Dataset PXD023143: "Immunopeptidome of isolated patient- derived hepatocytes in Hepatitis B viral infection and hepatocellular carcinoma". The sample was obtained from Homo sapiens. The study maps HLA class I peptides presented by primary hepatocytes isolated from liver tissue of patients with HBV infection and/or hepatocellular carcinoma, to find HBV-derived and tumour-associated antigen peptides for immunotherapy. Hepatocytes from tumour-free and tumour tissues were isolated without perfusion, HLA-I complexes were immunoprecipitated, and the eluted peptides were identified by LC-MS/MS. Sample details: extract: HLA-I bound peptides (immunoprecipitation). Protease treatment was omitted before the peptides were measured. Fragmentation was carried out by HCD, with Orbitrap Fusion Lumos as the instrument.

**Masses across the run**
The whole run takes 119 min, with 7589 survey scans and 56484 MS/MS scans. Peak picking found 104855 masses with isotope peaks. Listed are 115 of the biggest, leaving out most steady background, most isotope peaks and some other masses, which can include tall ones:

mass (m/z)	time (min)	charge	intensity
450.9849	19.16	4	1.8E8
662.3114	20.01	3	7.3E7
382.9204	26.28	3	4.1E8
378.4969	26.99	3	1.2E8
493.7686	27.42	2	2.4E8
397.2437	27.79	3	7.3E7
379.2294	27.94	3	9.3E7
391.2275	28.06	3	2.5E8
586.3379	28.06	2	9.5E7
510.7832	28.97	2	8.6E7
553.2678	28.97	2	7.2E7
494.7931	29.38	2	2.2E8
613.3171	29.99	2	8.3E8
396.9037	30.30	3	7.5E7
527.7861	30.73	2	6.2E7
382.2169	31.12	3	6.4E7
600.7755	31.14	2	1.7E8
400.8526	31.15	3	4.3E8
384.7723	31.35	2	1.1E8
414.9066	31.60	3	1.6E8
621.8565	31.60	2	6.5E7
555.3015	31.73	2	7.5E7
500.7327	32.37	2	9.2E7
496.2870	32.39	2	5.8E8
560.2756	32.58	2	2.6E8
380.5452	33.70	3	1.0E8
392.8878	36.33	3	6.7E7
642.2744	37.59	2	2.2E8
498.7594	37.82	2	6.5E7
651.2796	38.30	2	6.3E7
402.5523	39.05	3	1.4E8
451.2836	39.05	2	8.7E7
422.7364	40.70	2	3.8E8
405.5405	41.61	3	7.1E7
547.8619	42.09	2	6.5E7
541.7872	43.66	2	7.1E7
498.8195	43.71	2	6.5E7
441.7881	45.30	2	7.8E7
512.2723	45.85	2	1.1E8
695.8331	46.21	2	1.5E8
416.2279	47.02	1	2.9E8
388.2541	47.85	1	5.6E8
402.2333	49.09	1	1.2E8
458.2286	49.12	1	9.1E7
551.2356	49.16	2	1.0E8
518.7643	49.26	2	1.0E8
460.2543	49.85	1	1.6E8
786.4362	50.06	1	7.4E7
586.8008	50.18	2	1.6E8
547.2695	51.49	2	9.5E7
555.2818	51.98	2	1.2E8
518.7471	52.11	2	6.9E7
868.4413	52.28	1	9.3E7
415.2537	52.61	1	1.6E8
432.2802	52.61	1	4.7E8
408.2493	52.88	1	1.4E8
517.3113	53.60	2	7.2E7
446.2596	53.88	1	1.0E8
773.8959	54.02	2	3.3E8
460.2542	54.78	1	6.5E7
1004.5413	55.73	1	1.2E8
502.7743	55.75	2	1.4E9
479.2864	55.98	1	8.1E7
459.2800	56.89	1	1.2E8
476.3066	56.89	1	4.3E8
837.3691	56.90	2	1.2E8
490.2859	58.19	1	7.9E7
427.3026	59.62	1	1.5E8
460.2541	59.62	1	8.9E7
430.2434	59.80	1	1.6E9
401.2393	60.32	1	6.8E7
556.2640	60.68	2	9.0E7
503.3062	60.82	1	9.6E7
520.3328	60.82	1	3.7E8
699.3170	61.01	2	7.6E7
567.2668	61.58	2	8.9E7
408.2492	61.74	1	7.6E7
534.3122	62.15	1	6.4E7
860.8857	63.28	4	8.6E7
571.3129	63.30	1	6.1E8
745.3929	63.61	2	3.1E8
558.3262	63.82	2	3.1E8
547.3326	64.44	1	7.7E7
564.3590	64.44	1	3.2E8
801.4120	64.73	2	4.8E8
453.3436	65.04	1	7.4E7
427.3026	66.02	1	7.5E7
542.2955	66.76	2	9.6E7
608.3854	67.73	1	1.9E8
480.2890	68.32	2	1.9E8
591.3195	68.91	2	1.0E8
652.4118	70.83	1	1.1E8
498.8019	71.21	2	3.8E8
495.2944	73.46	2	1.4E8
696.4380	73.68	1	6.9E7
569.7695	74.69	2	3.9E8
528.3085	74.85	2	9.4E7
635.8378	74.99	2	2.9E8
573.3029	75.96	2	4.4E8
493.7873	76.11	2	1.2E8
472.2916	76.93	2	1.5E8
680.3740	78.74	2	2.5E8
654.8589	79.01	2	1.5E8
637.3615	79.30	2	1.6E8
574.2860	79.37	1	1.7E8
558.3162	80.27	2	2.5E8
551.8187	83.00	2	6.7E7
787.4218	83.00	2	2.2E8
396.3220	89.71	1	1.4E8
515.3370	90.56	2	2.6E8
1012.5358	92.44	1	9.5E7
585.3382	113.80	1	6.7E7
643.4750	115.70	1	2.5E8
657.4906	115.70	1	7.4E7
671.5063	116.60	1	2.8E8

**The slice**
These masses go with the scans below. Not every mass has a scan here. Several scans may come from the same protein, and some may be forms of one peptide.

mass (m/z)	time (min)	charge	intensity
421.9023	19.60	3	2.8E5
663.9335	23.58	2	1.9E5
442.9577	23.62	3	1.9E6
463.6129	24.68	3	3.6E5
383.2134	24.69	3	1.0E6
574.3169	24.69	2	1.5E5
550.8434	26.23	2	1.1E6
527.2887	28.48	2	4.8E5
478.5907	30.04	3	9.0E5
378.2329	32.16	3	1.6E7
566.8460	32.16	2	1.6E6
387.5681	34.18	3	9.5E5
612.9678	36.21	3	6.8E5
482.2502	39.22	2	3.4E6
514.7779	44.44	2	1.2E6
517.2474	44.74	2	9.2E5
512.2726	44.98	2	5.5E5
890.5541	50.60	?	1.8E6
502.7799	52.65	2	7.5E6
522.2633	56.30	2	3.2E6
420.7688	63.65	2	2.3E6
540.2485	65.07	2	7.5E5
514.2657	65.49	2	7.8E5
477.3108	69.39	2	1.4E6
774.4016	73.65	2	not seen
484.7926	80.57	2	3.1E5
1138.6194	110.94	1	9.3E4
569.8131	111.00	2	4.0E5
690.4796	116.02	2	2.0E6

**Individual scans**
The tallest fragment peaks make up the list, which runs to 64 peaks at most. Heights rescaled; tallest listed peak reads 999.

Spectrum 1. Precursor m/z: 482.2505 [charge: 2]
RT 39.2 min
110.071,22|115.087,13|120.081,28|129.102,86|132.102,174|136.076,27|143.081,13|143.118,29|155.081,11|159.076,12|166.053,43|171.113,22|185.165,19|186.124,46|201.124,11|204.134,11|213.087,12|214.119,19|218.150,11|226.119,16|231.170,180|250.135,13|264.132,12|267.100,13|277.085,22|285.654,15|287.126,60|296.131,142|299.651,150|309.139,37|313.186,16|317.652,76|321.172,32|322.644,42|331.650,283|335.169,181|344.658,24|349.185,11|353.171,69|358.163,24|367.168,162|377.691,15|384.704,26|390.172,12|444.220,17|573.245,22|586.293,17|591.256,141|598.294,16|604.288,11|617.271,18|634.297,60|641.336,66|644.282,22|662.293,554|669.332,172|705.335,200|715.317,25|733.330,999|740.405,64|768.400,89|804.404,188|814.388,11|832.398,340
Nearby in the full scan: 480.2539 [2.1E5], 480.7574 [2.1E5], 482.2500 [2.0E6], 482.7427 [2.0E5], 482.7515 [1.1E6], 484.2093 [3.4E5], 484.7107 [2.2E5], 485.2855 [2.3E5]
Possible peptides:
1) ERSAM(+15.99)AAVL - almost certain
Peak labels:
115.087: internal-AA-CO
132.102: y1
143.081: internal-AA
143.118: internal-AV-CO
159.076: internal-SA
171.113: internal-AV
231.170: y2
287.126: b5-H2O^2
296.131: b5^2
322.644: b6-H2O^2
331.650: b6^2
358.163: b7-H2O^2
367.168: b7^2
444.220: b4
573.245: b5-H2O
591.256: b5
598.294: b6-CH4SO
634.297: a6
644.282: b6-H2O
662.293: b6
669.332: b7-CH4SO
705.335: a7
715.317: b7-H2O
733.330: b7
768.400: b8-CH4SO
804.404: a8
814.388: b8-H2O
832.398: b8

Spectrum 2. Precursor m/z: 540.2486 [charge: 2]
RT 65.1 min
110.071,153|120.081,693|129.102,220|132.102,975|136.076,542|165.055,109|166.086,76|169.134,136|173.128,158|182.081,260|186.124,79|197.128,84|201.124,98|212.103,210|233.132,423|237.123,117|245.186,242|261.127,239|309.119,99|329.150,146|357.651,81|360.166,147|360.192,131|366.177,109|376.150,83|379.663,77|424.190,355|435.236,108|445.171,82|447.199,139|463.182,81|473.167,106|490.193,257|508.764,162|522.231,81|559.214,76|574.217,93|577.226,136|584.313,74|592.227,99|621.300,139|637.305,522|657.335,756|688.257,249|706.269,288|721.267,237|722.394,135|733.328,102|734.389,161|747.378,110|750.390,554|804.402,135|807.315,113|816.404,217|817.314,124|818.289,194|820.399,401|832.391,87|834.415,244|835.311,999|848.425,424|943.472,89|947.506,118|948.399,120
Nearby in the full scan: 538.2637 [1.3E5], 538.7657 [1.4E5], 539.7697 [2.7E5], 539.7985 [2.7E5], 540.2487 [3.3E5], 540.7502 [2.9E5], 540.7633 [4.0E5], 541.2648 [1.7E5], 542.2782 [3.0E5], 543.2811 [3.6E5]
Possible peptides:
1) NPDYSEEIL - almost certain
Peak labels:
132.102: y1
136.076: Y immonium
212.103: b2
245.186: y2
309.119: b3-H2O
376.150: internal-PDY
463.182: internal-PDYS
473.167: b4-NH3
490.193: b4
559.214: b5-H2O
577.226: b5
592.227: internal-PDYSE
688.257: b6-H2O
706.269: b6
721.267: internal-PDYSEE
807.315: a7
818.289: b7-NH3
835.311: b7
948.399: b8

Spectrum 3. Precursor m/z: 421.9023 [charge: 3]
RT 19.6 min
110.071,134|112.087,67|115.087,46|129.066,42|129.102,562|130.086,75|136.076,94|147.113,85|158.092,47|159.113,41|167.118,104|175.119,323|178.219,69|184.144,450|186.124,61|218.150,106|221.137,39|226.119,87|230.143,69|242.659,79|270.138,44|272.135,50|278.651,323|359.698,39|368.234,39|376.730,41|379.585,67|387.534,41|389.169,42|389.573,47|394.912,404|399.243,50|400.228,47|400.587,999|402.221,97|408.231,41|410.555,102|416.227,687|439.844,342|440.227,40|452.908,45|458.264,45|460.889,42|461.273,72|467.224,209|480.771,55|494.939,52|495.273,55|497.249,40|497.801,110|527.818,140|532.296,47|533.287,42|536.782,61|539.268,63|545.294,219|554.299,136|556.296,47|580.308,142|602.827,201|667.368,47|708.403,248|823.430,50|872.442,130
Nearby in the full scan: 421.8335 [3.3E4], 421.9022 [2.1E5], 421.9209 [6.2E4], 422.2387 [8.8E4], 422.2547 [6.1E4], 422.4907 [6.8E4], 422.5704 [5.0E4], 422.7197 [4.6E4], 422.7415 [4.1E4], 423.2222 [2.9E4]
Possible peptides:
1) RQRDKLYER - almost certain
Peak labels:
112.087: R-NH3 immonium
136.076: Y immonium
158.092: y1-NH3
175.119: y1
221.137: b3^2
270.138: b4-NH3^2
278.651: b4^2
399.243: b6^2
400.228: internal-RDK
416.227: parent-NH3^3
467.224: y3
480.771: b7^2
536.782: b8-NH3^2
539.268: b4-NH3
545.294: b8^2
554.299: y8^2
556.296: b4
580.308: y4
667.368: b5-NH3
708.403: y5
823.430: y6

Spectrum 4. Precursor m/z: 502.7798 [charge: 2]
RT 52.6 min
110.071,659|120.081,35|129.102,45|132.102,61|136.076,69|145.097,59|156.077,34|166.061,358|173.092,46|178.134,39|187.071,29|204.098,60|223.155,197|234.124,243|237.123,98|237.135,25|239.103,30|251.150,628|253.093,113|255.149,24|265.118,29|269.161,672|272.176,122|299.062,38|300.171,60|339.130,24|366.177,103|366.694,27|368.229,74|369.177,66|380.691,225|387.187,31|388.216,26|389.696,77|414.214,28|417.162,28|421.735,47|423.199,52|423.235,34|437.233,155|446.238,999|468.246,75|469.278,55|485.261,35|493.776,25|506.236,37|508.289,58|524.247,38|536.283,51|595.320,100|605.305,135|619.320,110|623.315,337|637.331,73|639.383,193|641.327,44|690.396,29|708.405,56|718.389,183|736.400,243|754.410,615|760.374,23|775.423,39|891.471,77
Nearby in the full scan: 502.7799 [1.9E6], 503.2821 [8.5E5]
Possible peptides:
1) IHDGLTVHL - almost certain
Peak labels:
110.071: H immonium
132.102: y1
223.155: a2
237.135: internal-VH
251.150: b2
253.093: internal-HD
269.161: y2
366.177: b3
368.229: y3
387.187: internal-DGLT
423.199: b4
437.233: b8^2
446.238: y8^2
469.278: y4
493.776: parent-H2O^2
508.289: a5
536.283: b5
619.320: b6-H2O
637.331: b6
639.383: y6
708.405: a7
718.389: b7-H2O
736.400: b7
754.410: y7
891.471: y8

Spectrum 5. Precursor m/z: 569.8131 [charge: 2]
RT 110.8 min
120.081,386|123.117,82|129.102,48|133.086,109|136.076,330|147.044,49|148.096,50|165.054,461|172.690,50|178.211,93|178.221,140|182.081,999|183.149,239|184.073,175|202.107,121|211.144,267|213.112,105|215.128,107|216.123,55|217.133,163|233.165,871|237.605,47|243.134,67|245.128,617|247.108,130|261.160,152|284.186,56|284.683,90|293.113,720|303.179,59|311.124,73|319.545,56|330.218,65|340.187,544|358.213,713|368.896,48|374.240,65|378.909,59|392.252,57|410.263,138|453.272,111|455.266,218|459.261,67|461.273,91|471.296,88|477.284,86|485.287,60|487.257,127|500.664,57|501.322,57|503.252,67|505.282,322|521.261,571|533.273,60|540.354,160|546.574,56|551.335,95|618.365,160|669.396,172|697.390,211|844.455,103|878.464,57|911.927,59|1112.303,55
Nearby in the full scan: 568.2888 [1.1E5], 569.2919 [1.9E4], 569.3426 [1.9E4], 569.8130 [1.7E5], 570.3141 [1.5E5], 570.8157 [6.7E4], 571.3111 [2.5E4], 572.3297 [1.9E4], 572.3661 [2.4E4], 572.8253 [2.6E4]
Possible peptides:
1) FIPFLPLEY - almost certain
Peak labels:
120.081: F immonium
136.076: Y immonium
182.081: y1
183.149: internal-IP-CO
211.144: internal-IP
217.133: internal-PF-CO
233.165: a2
243.134: internal-LE
245.128: internal-PF
261.160: b2
293.113: y2-H2O
311.124: y2
330.218: a3
340.187: internal-PLE
358.213: b3
453.272: internal-LPLE
455.266: internal-PFLP
471.296: internal-IPFL
477.284: a4
503.252: y4-H2O
505.282: b4
521.261: y4
618.365: b5
697.390: internal-PFLPLE
878.464: y7

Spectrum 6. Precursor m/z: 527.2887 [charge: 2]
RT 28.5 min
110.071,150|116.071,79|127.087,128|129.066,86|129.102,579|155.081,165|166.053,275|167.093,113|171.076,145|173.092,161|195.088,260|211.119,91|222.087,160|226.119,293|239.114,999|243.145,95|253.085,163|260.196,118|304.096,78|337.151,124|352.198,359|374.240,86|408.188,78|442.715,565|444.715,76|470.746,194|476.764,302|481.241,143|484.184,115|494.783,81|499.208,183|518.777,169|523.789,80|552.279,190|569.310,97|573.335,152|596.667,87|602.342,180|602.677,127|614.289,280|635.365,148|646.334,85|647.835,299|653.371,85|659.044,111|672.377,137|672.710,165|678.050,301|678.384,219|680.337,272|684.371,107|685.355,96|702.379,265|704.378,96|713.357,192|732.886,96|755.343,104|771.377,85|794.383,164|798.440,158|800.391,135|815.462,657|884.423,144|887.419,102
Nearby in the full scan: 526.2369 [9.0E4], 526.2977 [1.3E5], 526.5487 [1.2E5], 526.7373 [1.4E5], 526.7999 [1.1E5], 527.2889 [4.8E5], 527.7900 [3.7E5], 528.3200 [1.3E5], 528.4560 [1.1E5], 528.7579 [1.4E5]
Possible peptides:
1) THLEAQNKI - more likely than not
2) THIEAQNKI - less likely
Peak labels (first sequence):
110.071: H immonium
211.119: a2
239.114: b2
260.196: y2
352.198: b3
374.240: y3
476.764: y8^2
481.241: b4
518.777: parent-NH3^2
552.279: b5
573.335: y5
680.337: b6
684.371: y6-H2O
685.355: y6-NH3
702.379: y6
794.383: b7
798.440: y7-NH3
815.462: y7

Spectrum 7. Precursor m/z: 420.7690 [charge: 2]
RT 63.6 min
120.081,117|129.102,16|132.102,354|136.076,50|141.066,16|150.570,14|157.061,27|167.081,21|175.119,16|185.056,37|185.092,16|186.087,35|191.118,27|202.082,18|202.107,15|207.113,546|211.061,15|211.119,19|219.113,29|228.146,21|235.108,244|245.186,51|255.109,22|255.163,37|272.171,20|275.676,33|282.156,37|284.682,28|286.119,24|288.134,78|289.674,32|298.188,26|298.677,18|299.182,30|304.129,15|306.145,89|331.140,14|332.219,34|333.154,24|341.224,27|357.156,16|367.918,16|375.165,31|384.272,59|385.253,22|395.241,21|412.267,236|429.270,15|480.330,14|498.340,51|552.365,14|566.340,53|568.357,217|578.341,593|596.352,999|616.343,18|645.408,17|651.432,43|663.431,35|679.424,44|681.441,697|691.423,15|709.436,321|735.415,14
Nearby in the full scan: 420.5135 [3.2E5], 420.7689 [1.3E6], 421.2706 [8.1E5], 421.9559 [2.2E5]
Possible peptides:
1) ARALPSIL - almost certain
Peak labels:
132.102: y1
167.081: internal-PS-H2O
185.092: internal-PS
211.119: b2-NH3
228.146: b2
245.186: y2
255.163: b5^2
282.156: b3-NH3
289.674: b6-H2O^2
298.677: b6^2
299.182: b3
332.219: y3
384.272: a4
385.253: y7^2
395.241: b4-NH3
412.267: b4
429.270: y4
568.357: a6
578.341: b6-H2O
596.352: b6
681.441: a7
691.423: b7-H2O
709.436: b7

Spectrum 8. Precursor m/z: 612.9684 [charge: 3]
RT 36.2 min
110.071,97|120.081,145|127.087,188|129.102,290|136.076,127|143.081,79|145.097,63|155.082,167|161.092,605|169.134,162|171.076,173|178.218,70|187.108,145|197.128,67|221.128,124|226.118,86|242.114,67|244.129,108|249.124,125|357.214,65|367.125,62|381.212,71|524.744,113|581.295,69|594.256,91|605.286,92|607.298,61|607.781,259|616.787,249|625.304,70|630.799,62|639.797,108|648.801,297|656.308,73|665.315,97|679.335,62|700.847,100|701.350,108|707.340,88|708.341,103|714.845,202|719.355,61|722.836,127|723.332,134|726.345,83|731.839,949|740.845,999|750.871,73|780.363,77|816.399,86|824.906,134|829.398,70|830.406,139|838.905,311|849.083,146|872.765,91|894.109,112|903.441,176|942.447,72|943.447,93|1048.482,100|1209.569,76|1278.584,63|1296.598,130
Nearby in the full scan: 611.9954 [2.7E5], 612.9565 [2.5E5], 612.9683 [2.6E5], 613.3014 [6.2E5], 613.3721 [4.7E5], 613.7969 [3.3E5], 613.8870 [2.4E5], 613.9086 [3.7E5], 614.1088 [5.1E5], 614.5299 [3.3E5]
Possible peptides:
1) FTPAHATTSSHASPSPVAA - highly likely
Peak labels:
110.071: H immonium
120.081: F immonium
143.081: y2-H2O
161.092: y2
169.134: internal-PV-CO
197.128: internal-PV
221.128: a2
249.124: b2
357.214: y4
381.212: internal-PSPV
605.286: b12^2
607.298: parent-NH3^3
625.304: b6
639.797: b13-H2O^2
648.801: b13^2
708.341: b7-H2O
731.839: b15-H2O^2
740.845: b15^2
780.363: b16-H2O^2
838.905: b17^2
1209.569: b12
1278.584: b13-H2O
1296.598: b13

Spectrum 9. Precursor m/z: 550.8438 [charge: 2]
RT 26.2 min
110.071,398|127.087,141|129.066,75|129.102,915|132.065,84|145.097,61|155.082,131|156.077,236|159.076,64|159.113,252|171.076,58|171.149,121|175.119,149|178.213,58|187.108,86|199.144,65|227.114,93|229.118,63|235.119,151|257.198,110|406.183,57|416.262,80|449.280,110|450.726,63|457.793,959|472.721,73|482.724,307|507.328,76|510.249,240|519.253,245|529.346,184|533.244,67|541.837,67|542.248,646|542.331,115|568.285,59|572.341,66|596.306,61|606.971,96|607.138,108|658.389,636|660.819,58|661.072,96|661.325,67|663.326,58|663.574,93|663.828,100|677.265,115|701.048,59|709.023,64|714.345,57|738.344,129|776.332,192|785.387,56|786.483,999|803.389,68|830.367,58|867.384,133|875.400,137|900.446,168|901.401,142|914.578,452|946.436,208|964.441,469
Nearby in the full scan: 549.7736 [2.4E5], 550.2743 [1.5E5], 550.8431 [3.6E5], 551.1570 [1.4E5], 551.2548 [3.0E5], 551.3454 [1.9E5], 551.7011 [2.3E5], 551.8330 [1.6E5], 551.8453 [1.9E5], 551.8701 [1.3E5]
Possible peptides:
1) SVKKELLQR - almost certain
Peak labels:
159.113: a2
175.119: y1
187.108: b2
416.262: y3
449.280: y7-NH3^2
457.793: y7^2
507.328: y8^2
529.346: y4
541.837: parent-H2O^2
542.331: parent-NH3^2
572.341: b5
658.389: y5
786.483: y6
914.578: y7

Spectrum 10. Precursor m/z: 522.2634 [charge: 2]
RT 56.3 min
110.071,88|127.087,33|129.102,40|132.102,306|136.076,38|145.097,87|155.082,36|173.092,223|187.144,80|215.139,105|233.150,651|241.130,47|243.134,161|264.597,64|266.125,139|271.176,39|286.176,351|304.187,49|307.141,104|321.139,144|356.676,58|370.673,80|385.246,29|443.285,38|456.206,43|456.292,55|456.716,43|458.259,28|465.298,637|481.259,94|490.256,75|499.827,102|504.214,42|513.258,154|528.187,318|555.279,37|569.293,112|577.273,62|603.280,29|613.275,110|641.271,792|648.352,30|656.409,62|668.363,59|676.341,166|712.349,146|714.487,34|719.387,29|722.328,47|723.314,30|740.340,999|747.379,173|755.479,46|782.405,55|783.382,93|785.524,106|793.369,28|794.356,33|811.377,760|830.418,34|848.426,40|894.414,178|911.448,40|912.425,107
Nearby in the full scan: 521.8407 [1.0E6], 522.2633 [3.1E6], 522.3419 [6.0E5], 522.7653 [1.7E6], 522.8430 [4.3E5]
Possible peptides:
1) HQM(+15.99)DLVATL - almost certain
Peak labels:
110.071: H immonium
132.102: y1
145.097: internal-AT-CO
155.082: internal-AT-H2O
173.092: internal-AT
215.139: y2-H2O
233.150: y2
264.597: b4^2
266.125: b2
286.176: y3-H2O
304.187: y3
321.139: b5^2
370.673: b6^2
385.246: y4-H2O
456.716: b8^2
504.214: internal-QM(+15.99)DL
513.258: parent-H2O^2
528.187: b4
577.273: b5-CH4SO
613.275: a5
641.271: b5
676.341: b6-CH4SO
712.349: a6
722.328: b6-H2O
723.314: b6-NH3
740.340: b6
747.379: b7-CH4SO
783.382: a7
793.369: b7-H2O
794.356: b7-NH3
811.377: b7
848.426: b8-CH4SO
894.414: b8-H2O
912.425: b8
Probably co-isolated: TRATILVRL (2+), giving b6 656.409, y6 714.487, b7 755.479, y7 785.524

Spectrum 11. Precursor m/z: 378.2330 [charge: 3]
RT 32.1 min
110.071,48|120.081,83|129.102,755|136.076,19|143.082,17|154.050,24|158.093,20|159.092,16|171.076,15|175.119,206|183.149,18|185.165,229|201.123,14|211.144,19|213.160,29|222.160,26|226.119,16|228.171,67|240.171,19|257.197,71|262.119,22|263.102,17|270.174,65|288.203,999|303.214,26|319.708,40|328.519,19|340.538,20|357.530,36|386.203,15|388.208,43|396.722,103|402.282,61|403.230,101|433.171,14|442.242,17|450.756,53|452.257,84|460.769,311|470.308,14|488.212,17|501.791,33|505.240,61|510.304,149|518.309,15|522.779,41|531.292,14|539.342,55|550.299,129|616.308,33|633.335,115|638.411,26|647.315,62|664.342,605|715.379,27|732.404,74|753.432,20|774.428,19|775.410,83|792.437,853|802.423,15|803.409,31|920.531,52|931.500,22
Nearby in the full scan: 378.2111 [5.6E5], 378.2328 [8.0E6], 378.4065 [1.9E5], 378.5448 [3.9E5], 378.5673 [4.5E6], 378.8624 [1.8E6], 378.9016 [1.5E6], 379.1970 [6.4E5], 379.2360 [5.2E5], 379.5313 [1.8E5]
Possible peptides:
1) IVKKNFDLR - almost certain
Peak labels:
120.081: F immonium
158.093: y1-NH3
175.119: y1
185.165: a2
213.160: b2
228.171: internal-VK
257.197: internal-KK
262.119: internal-NF
263.102: internal-FD
288.203: y2
340.538: y8^3
386.203: y3-NH3
388.208: y6-NH3^2
396.722: y6^2
403.230: y3
452.257: y7-NH3^2
460.769: y7^2
470.308: internal-VKKN
501.791: y8-NH3^2
505.240: internal-KNFD
510.304: y8^2
518.309: internal-KKNF
550.299: y4
647.315: y5-NH3
664.342: y5
774.428: y6-H2O
775.410: y6-NH3
792.437: y6
920.531: y7
Probably co-isolated: SM(+15.99)FDVHVKR (3+), giving y2 303.214, y3 402.282, y4 539.342, y5 638.411, y6 753.432

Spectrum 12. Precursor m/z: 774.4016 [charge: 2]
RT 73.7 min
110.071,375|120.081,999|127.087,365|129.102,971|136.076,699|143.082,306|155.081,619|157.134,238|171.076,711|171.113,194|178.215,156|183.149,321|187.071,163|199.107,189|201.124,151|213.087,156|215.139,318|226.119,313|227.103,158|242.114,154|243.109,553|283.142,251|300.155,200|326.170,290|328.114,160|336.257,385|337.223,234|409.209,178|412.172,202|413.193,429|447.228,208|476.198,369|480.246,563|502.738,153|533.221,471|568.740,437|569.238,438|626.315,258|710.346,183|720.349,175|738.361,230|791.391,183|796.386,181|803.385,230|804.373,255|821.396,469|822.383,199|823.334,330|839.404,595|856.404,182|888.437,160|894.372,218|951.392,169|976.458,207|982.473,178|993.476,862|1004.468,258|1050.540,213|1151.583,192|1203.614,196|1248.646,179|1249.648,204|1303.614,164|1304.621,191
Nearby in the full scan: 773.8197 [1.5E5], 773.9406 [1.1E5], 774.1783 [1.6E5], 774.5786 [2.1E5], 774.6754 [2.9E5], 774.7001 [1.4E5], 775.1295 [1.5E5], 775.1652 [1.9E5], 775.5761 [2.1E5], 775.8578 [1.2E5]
Possible peptides:
1) LADPTGAFGKETDLL - highly likely
Peak labels:
120.081: F immonium
157.134: a2
300.155: b3
480.246: b5-H2O
626.315: b7
1050.540: y10
1151.583: y11
1248.646: y12
1249.648: y12+i
1303.614: b13
1304.621: b13+i

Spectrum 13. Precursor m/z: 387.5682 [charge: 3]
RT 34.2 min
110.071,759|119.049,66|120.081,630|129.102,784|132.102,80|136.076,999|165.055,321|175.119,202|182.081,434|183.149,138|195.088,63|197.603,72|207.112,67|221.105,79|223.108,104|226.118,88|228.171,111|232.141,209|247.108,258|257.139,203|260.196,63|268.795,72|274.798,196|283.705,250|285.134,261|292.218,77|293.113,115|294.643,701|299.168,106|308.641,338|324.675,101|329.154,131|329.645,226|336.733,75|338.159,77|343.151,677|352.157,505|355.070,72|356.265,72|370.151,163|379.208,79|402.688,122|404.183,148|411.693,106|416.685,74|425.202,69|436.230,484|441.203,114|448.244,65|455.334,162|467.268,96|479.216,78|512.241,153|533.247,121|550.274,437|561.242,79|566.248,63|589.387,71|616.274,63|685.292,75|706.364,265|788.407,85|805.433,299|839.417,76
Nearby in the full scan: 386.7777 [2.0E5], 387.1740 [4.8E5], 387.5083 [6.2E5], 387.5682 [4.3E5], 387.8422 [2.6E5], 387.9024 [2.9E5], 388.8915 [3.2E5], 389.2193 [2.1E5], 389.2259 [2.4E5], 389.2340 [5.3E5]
Possible peptides:
1) KVKVGVNGFGR - almost certain
Peak labels:
120.081: F immonium
175.119: y1
228.171: b2
232.141: y2
356.265: b3
379.208: y3
436.230: y4
455.334: b4
467.268: y9^2
533.247: y5-NH3
550.274: y5
706.364: y7
788.407: y8-NH3
805.433: y8

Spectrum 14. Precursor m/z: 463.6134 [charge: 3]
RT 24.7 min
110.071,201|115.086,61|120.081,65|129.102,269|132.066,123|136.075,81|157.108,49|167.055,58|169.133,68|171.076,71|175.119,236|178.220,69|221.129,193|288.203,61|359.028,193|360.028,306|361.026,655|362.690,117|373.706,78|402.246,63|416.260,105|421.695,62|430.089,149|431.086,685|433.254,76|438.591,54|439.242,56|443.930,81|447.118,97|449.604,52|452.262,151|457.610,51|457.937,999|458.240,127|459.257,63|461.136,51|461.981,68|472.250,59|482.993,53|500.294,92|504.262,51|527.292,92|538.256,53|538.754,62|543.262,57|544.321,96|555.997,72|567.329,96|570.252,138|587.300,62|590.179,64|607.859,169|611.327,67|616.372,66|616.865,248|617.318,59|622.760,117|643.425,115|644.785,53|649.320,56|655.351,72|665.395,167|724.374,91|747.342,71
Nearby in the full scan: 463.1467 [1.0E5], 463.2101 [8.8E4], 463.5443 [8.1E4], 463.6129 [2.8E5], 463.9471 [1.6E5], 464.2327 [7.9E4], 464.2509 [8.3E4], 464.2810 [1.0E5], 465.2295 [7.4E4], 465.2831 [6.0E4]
Possible peptides:
1) RVYNGRLKVQR - highly likely
Peak labels:
120.081: b2-NH3^2
136.075: Y immonium
157.108: y1-H2O
175.119: y1
373.706: b6^2
402.246: y3
457.610: parent-H2O^3
457.937: parent-NH3^3
567.329: y9^2
607.859: b10^2
616.865: y10^2
643.425: y5

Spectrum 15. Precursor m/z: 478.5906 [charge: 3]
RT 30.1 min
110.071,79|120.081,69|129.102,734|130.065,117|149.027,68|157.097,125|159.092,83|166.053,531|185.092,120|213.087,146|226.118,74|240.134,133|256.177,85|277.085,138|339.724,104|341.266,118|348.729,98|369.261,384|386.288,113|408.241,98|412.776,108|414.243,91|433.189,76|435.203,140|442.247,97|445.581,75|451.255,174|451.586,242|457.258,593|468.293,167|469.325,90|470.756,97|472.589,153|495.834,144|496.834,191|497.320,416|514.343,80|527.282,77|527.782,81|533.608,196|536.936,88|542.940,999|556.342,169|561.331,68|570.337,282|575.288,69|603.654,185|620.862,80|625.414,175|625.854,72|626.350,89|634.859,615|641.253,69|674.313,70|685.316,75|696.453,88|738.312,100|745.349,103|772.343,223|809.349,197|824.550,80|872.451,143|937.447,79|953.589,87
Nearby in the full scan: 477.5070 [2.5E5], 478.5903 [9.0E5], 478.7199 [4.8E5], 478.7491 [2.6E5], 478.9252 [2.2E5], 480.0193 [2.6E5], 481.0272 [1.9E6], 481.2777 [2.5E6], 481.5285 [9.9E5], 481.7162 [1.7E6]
Possible peptides:
1) RVLQKAKEWEM(+15.99) - almost certain
Peak labels:
120.081: b2-NH3^2
159.092: W immonium
166.053: y1
256.177: b2
277.085: y2-H2O
339.724: b6-H2O^2
341.266: a3
348.729: b6^2
369.261: b3
412.776: b7^2
457.258: parent-CH4SO^3
468.293: b8-H2O^2
469.325: a4
472.589: parent-H2O^3
497.320: b4
561.331: b9-H2O^2
570.337: b9^2
625.414: b5
625.854: b10-H2O^2
626.350: b10-NH3^2
634.859: b10^2
674.313: y5-CH4SO
696.453: b6
738.312: y5
745.349: y6-CH4SO
809.349: y6
824.550: b7
937.447: y7
953.589: b8

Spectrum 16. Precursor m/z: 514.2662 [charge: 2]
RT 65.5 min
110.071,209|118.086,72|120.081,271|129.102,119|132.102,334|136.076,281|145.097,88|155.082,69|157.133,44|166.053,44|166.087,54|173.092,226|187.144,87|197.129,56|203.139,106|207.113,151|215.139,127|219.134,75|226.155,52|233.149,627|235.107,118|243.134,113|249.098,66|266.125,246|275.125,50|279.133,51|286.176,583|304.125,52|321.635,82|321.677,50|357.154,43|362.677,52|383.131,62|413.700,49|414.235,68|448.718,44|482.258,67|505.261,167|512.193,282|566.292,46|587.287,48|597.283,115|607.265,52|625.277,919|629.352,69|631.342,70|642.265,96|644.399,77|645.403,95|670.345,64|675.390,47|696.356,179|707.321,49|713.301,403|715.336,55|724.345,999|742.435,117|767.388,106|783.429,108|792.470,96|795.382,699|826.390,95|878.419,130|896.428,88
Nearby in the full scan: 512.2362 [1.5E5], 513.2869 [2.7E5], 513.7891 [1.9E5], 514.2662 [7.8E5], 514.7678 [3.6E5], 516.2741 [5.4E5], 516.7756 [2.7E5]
Relative to scan 10, this peptide measures about 15.99 Da lighter. Shared peaks include scan 10's b2, y1 and y2. Moved by the same mass, divided by the ion's charge: scan 10's b4 to 512.193, b5 to 625.277, b6 to 724.345, b6^2 to 362.677, b7 to 795.382.
Possible peptides:
1) HQMDLVATL - almost certain
Peak labels:
110.071: H immonium
132.102: y1
145.097: internal-AT-CO
155.082: internal-AT-H2O
173.092: internal-AT
215.139: y2-H2O
233.149: y2
249.098: b2-NH3
266.125: b2
286.176: y3-H2O
362.677: b6^2
448.718: b8^2
505.261: parent-H2O^2
512.193: b4
597.283: a5
607.265: b5-H2O
625.277: b5
707.321: b6-NH3
724.345: b6
767.388: a7
795.382: b7
878.419: b8-H2O
896.428: b8

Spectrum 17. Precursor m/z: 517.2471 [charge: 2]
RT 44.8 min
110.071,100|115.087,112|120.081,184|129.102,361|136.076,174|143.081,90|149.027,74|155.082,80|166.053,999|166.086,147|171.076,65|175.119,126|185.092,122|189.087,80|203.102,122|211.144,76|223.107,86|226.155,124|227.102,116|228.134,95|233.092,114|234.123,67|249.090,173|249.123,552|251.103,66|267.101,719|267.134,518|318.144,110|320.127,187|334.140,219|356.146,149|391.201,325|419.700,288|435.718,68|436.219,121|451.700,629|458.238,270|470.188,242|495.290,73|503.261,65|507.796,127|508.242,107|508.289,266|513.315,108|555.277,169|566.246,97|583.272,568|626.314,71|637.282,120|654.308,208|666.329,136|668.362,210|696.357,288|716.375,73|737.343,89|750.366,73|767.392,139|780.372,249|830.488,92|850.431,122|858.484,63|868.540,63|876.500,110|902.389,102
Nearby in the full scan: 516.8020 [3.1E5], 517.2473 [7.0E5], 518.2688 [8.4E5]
Possible peptides:
1) IPEENIATM(+15.99) - almost certain
Peak labels:
166.053: y1
203.102: y2-CH4SO
211.144: b2
249.090: y2-H2O
267.101: y2
320.127: y3-H2O
356.146: internal-PEE
470.188: internal-PEEN
508.242: parent-H2O^2
555.277: a5
566.246: b5-NH3
583.272: b5
654.308: internal-PEENIA
668.362: a6
696.357: b6
750.366: b7-NH3
767.392: b7
850.431: b8-H2O
902.389: y8-H2O

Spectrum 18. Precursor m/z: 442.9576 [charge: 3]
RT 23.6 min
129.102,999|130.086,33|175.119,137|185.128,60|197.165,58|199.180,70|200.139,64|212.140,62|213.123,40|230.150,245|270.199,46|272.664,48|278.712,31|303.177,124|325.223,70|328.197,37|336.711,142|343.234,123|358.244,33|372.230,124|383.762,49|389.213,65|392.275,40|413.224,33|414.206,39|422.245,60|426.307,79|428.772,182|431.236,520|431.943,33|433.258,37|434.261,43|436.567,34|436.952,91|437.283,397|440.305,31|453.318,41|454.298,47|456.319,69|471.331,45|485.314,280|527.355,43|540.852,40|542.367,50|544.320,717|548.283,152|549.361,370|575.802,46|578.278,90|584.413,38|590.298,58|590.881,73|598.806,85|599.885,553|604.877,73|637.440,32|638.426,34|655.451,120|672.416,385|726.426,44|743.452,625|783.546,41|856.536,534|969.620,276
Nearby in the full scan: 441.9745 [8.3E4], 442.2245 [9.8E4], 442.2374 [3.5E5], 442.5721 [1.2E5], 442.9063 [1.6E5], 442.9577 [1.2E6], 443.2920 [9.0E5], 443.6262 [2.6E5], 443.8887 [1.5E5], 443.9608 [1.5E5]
Possible peptides:
1) KTKIIAKIQQR - almost certain
Peak labels:
175.119: y1
185.128: internal-IA
200.139: internal-AK
212.140: b2-H2O
213.123: b2-NH3
230.150: b2
272.664: y4^2
303.177: y2
325.223: internal-TKI-H2O
328.197: y5-NH3^2
336.711: y5^2
343.234: internal-TKI
358.244: b3
372.230: y6^2
383.762: b7-NH3^2
392.275: b7^2
413.224: y3-H2O
414.206: y3-NH3
426.307: internal-KIIA
428.772: y7^2
431.236: y3
436.952: parent-H2O^3
437.283: parent-NH3^3
440.305: b8-NH3^2
453.318: b4-H2O
454.298: b4-NH3
456.319: internal-TKII
471.331: b4
485.314: y8^2
540.852: y9-NH3^2
544.320: y4
549.361: y9^2
584.413: b5
590.881: y10-H2O^2
599.885: y10^2
637.440: b6-H2O
638.426: b6-NH3
655.451: b6
672.416: y5
726.426: y6-NH3
743.452: y6
783.546: b7
856.536: y7
969.620: y8

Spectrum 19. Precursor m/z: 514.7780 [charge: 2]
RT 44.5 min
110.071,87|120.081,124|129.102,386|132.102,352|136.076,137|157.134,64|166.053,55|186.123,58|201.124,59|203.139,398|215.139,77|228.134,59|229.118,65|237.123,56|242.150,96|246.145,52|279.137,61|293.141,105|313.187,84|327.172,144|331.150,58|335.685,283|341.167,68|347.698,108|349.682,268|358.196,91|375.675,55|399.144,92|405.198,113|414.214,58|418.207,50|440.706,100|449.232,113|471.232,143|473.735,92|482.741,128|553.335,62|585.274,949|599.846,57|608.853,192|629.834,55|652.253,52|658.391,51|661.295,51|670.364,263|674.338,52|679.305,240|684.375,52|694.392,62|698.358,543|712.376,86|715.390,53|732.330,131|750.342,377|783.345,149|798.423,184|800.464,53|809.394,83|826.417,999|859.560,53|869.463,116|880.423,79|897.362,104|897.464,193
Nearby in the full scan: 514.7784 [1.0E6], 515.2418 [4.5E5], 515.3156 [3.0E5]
Possible peptides:
1) NREANLQAL - almost certain
Peak labels:
132.102: y1
203.139: y2
228.134: internal-NL
242.150: internal-LQ
293.141: b5^2
313.187: y3-H2O
341.167: b6-NH3^2
349.682: b6^2
405.198: b7-NH3^2
449.232: b8^2
471.232: b4
585.274: b5
670.364: a6
698.358: b6
798.423: a7
809.394: b7-NH3
826.417: b7
880.423: b8-NH3

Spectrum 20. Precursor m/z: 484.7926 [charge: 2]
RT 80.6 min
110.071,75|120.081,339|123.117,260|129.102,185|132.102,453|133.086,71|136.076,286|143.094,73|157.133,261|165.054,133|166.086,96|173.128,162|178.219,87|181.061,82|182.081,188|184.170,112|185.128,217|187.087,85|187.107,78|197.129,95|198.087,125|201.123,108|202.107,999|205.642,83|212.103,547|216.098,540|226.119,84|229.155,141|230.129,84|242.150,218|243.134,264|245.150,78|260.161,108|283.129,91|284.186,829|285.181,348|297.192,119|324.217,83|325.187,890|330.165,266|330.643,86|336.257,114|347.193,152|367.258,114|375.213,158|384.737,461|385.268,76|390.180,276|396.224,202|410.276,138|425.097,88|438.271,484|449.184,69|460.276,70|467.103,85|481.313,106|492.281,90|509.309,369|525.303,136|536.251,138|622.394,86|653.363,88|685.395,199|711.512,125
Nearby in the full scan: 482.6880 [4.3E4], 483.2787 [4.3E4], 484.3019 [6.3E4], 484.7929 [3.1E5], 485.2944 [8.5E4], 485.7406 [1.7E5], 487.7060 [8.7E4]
Possible peptides:
1) LAPNIISQL - almost certain
Peak labels:
132.102: y1
157.133: a2
185.128: b2
242.150: y2-H2O
243.134: y2-NH3
260.161: y2
330.165: y3-NH3
347.193: y3
396.224: b4
460.276: y4
481.313: a5
492.281: b5-NH3
509.309: b5
622.394: b6

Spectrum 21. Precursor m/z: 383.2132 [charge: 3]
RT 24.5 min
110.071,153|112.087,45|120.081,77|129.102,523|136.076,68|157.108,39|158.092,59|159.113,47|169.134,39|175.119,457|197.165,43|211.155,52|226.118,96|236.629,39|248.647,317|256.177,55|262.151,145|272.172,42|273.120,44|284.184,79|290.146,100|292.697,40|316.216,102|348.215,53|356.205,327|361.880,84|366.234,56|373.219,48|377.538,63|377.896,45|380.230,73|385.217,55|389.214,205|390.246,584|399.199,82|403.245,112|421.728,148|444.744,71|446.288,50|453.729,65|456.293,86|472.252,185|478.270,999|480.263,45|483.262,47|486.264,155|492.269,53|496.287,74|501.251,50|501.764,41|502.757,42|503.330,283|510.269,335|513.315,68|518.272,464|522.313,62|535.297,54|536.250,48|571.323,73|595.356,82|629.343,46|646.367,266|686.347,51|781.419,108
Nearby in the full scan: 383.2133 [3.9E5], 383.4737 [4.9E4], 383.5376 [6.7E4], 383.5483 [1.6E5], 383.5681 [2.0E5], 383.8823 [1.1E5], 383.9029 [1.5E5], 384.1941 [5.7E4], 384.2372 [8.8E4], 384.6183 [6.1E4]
Possible peptides:
1) KLRDVM(+15.99)VDR - almost certain
Peak labels:
112.087: R-NH3 immonium
157.108: y1-H2O
158.092: y1-NH3
175.119: y1
248.647: b4-NH3^2
273.120: y2-NH3
290.146: y2
361.880: parent-CH4SO^3
377.538: parent-NH3^3
385.217: internal-LRD
389.214: y3
421.728: y7-CH4SO^2
453.729: y7^2
472.252: y4-CH4SO
478.270: y8-CH4SO^2
496.287: b4-NH3
510.269: y8^2
513.315: b4
536.250: y4
571.323: y5-CH4SO
595.356: b5-NH3
686.347: y6-CH4SO
Probably co-isolated: RVFDKIKSR (3+), giving b2 256.177, y2 262.151, y3 390.246, b3 403.245, y4 503.330, b4 518.272, b5 646.367

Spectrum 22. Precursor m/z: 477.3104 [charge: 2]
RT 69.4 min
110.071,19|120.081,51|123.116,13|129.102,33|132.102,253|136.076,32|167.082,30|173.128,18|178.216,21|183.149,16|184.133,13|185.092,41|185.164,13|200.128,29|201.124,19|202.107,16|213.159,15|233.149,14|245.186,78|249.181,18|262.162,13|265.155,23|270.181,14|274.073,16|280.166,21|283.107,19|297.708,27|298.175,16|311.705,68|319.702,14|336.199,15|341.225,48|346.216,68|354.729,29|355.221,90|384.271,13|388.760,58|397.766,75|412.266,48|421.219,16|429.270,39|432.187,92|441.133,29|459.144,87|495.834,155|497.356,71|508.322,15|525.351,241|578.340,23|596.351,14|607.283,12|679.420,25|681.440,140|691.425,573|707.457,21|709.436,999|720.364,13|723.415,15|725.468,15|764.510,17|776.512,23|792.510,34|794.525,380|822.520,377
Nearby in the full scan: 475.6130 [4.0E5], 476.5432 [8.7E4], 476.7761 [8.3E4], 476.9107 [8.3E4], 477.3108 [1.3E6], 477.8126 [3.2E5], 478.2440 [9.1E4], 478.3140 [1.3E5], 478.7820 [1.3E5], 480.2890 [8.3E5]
Against scan 7, the neutral mass is about 113.08 Da heavier. The peaks in common include scan 7's y1, y2 and y4. Shifted by that mass, divided by the ion's charge: that scan's b3 to 412.266 (b4 here), b4 to 525.351 (b5 here), b5^2 to 311.705 (b6^2 here), b6 to 709.436 (b7 here), b6^2 to 355.221 (b7^2 here).
Possible peptides:
1) LARALPSIL - almost certain
Peak labels:
132.102: y1
167.082: internal-PS-H2O
173.128: internal-SI-CO
185.092: internal-PS
201.124: internal-SI
245.186: y2
280.166: internal-LPS-H2O
298.175: internal-LPS
311.705: b6^2
346.216: b7-H2O^2
355.221: b7^2
384.271: a4
412.266: b4
429.270: y4
497.356: a5
508.322: b5-NH3
525.351: b5
681.440: a7
691.425: b7-H2O
709.436: b7
794.525: a8
822.520: b8

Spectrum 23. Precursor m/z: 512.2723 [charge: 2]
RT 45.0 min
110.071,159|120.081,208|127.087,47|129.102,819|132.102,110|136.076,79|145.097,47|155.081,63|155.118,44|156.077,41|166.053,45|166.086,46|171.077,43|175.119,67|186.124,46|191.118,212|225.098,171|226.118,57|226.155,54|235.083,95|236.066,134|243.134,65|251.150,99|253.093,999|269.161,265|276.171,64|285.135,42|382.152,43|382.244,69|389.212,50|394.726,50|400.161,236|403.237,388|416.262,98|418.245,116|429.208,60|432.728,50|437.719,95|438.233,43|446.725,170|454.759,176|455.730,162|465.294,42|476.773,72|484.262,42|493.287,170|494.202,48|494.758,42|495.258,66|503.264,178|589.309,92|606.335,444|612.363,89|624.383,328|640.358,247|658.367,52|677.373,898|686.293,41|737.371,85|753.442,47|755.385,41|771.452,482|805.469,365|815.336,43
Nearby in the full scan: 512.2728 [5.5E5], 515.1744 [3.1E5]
Possible peptides:
1) DHFGGKLHL - almost certain
Peak labels:
110.071: H immonium
120.081: F immonium
132.102: y1
225.098: a2
235.083: b2-H2O
251.150: y2-H2O
253.093: b2
269.161: y2
382.152: b3-H2O
382.244: y3
400.161: b3
437.719: b8-H2O^2
446.725: b8^2
454.759: y8^2
503.264: parent-H2O^2
624.383: y6
737.371: b7-H2O
755.385: b7
771.452: y7

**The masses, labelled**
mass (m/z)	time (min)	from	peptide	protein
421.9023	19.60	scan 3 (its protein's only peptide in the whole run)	RQRDKLYER	PURB (rests on one peptide)
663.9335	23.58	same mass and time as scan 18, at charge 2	KTKIIAKIQQR	CFAP298
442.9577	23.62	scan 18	KTKIIAKIQQR	CFAP298
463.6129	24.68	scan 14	RVYNGRLKVQR	CFAP298
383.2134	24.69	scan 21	KLRDVM(+15.99)VDR	AXL
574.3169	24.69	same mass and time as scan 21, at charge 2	KLRDVM(+15.99)VDR	AXL
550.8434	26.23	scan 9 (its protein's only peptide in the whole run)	SVKKELLQR	ENY2 (rests on one peptide)
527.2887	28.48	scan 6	THLEAQNKI (I or L uncertain)	PDLIM5 (or a close relative)
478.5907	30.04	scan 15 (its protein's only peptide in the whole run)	RVLQKAKEWEM(+15.99)	AFAP1L1 (rests on one peptide)
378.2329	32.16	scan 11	IVKKNFDLR	MAT2A
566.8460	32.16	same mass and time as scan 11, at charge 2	IVKKNFDLR	MAT2A
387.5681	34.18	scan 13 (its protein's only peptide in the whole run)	KVKVGVNGFGR	GAPDH (rests on one peptide)
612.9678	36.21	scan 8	FTPAHATTSSHASPSPVAA	PDLIM5
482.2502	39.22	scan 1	ERSAM(+15.99)AAVL	PML
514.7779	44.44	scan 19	NREANLQAL	UBQLN1 (or a close relative)
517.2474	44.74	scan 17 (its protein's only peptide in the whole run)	IPEENIATM(+15.99)	BTBD9 (rests on one peptide)
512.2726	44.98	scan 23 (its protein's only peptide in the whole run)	DHFGGKLHL	LUC7L (or a close relative) (rests on one peptide)
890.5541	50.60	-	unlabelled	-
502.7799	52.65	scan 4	IHDGLTVHL	UBQLN1 (or a close relative)
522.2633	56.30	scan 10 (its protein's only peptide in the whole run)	HQM(+15.99)DLVATL	SERPINF2 (rests on one peptide)
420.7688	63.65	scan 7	ARALPSIL	LBP
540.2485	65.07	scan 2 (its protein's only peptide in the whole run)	NPDYSEEIL	UTP6 (rests on one peptide)
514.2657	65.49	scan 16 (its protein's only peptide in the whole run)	HQMDLVATL	SERPINF2 (rests on one peptide)
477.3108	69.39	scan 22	LARALPSIL	LBP
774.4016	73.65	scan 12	LADPTGAFGKETDLL	PRDX5
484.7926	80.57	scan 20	LAPNIISQL	PRDX5
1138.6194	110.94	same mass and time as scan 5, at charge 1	FIPFLPLEY	TOR3A (or a close relative)
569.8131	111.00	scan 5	FIPFLPLEY	TOR3A (or a close relative)
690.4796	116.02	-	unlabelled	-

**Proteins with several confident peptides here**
- Scans 4 and 19: 2 peptides of Ubiquilin-1 (UBQLN1, Q9UMX0). These scans cover residues 96-104 and 561-569 of its 589 residues. Each could also come from a close relative.
- Scans 6 and 8: 2 peptides of PDZ and LIM domain protein 5 (PDLIM5, Q96HC4). These scans cover residues 62-70 and 150-168 of its 596 residues. 1 of the peptides could also come from a close relative.
- Scans 7 and 22: 2 peptides of Lipopolysaccharide-binding protein (LBP, P18428). These scans cover residues 4-12 of its 481 residues.
- Scans 12 and 20: 2 peptides of Peroxiredoxin-5, mitochondrial (PRDX5, P30044). These scans cover residues 150-164 and 206-214 of its 214 residues.
- Scans 14 and 18: 2 peptides of Cilia- and flagella-associated protein 298 (CFAP298, P57076). These scans cover residues 33-43 and 213-223 of its 290 residues.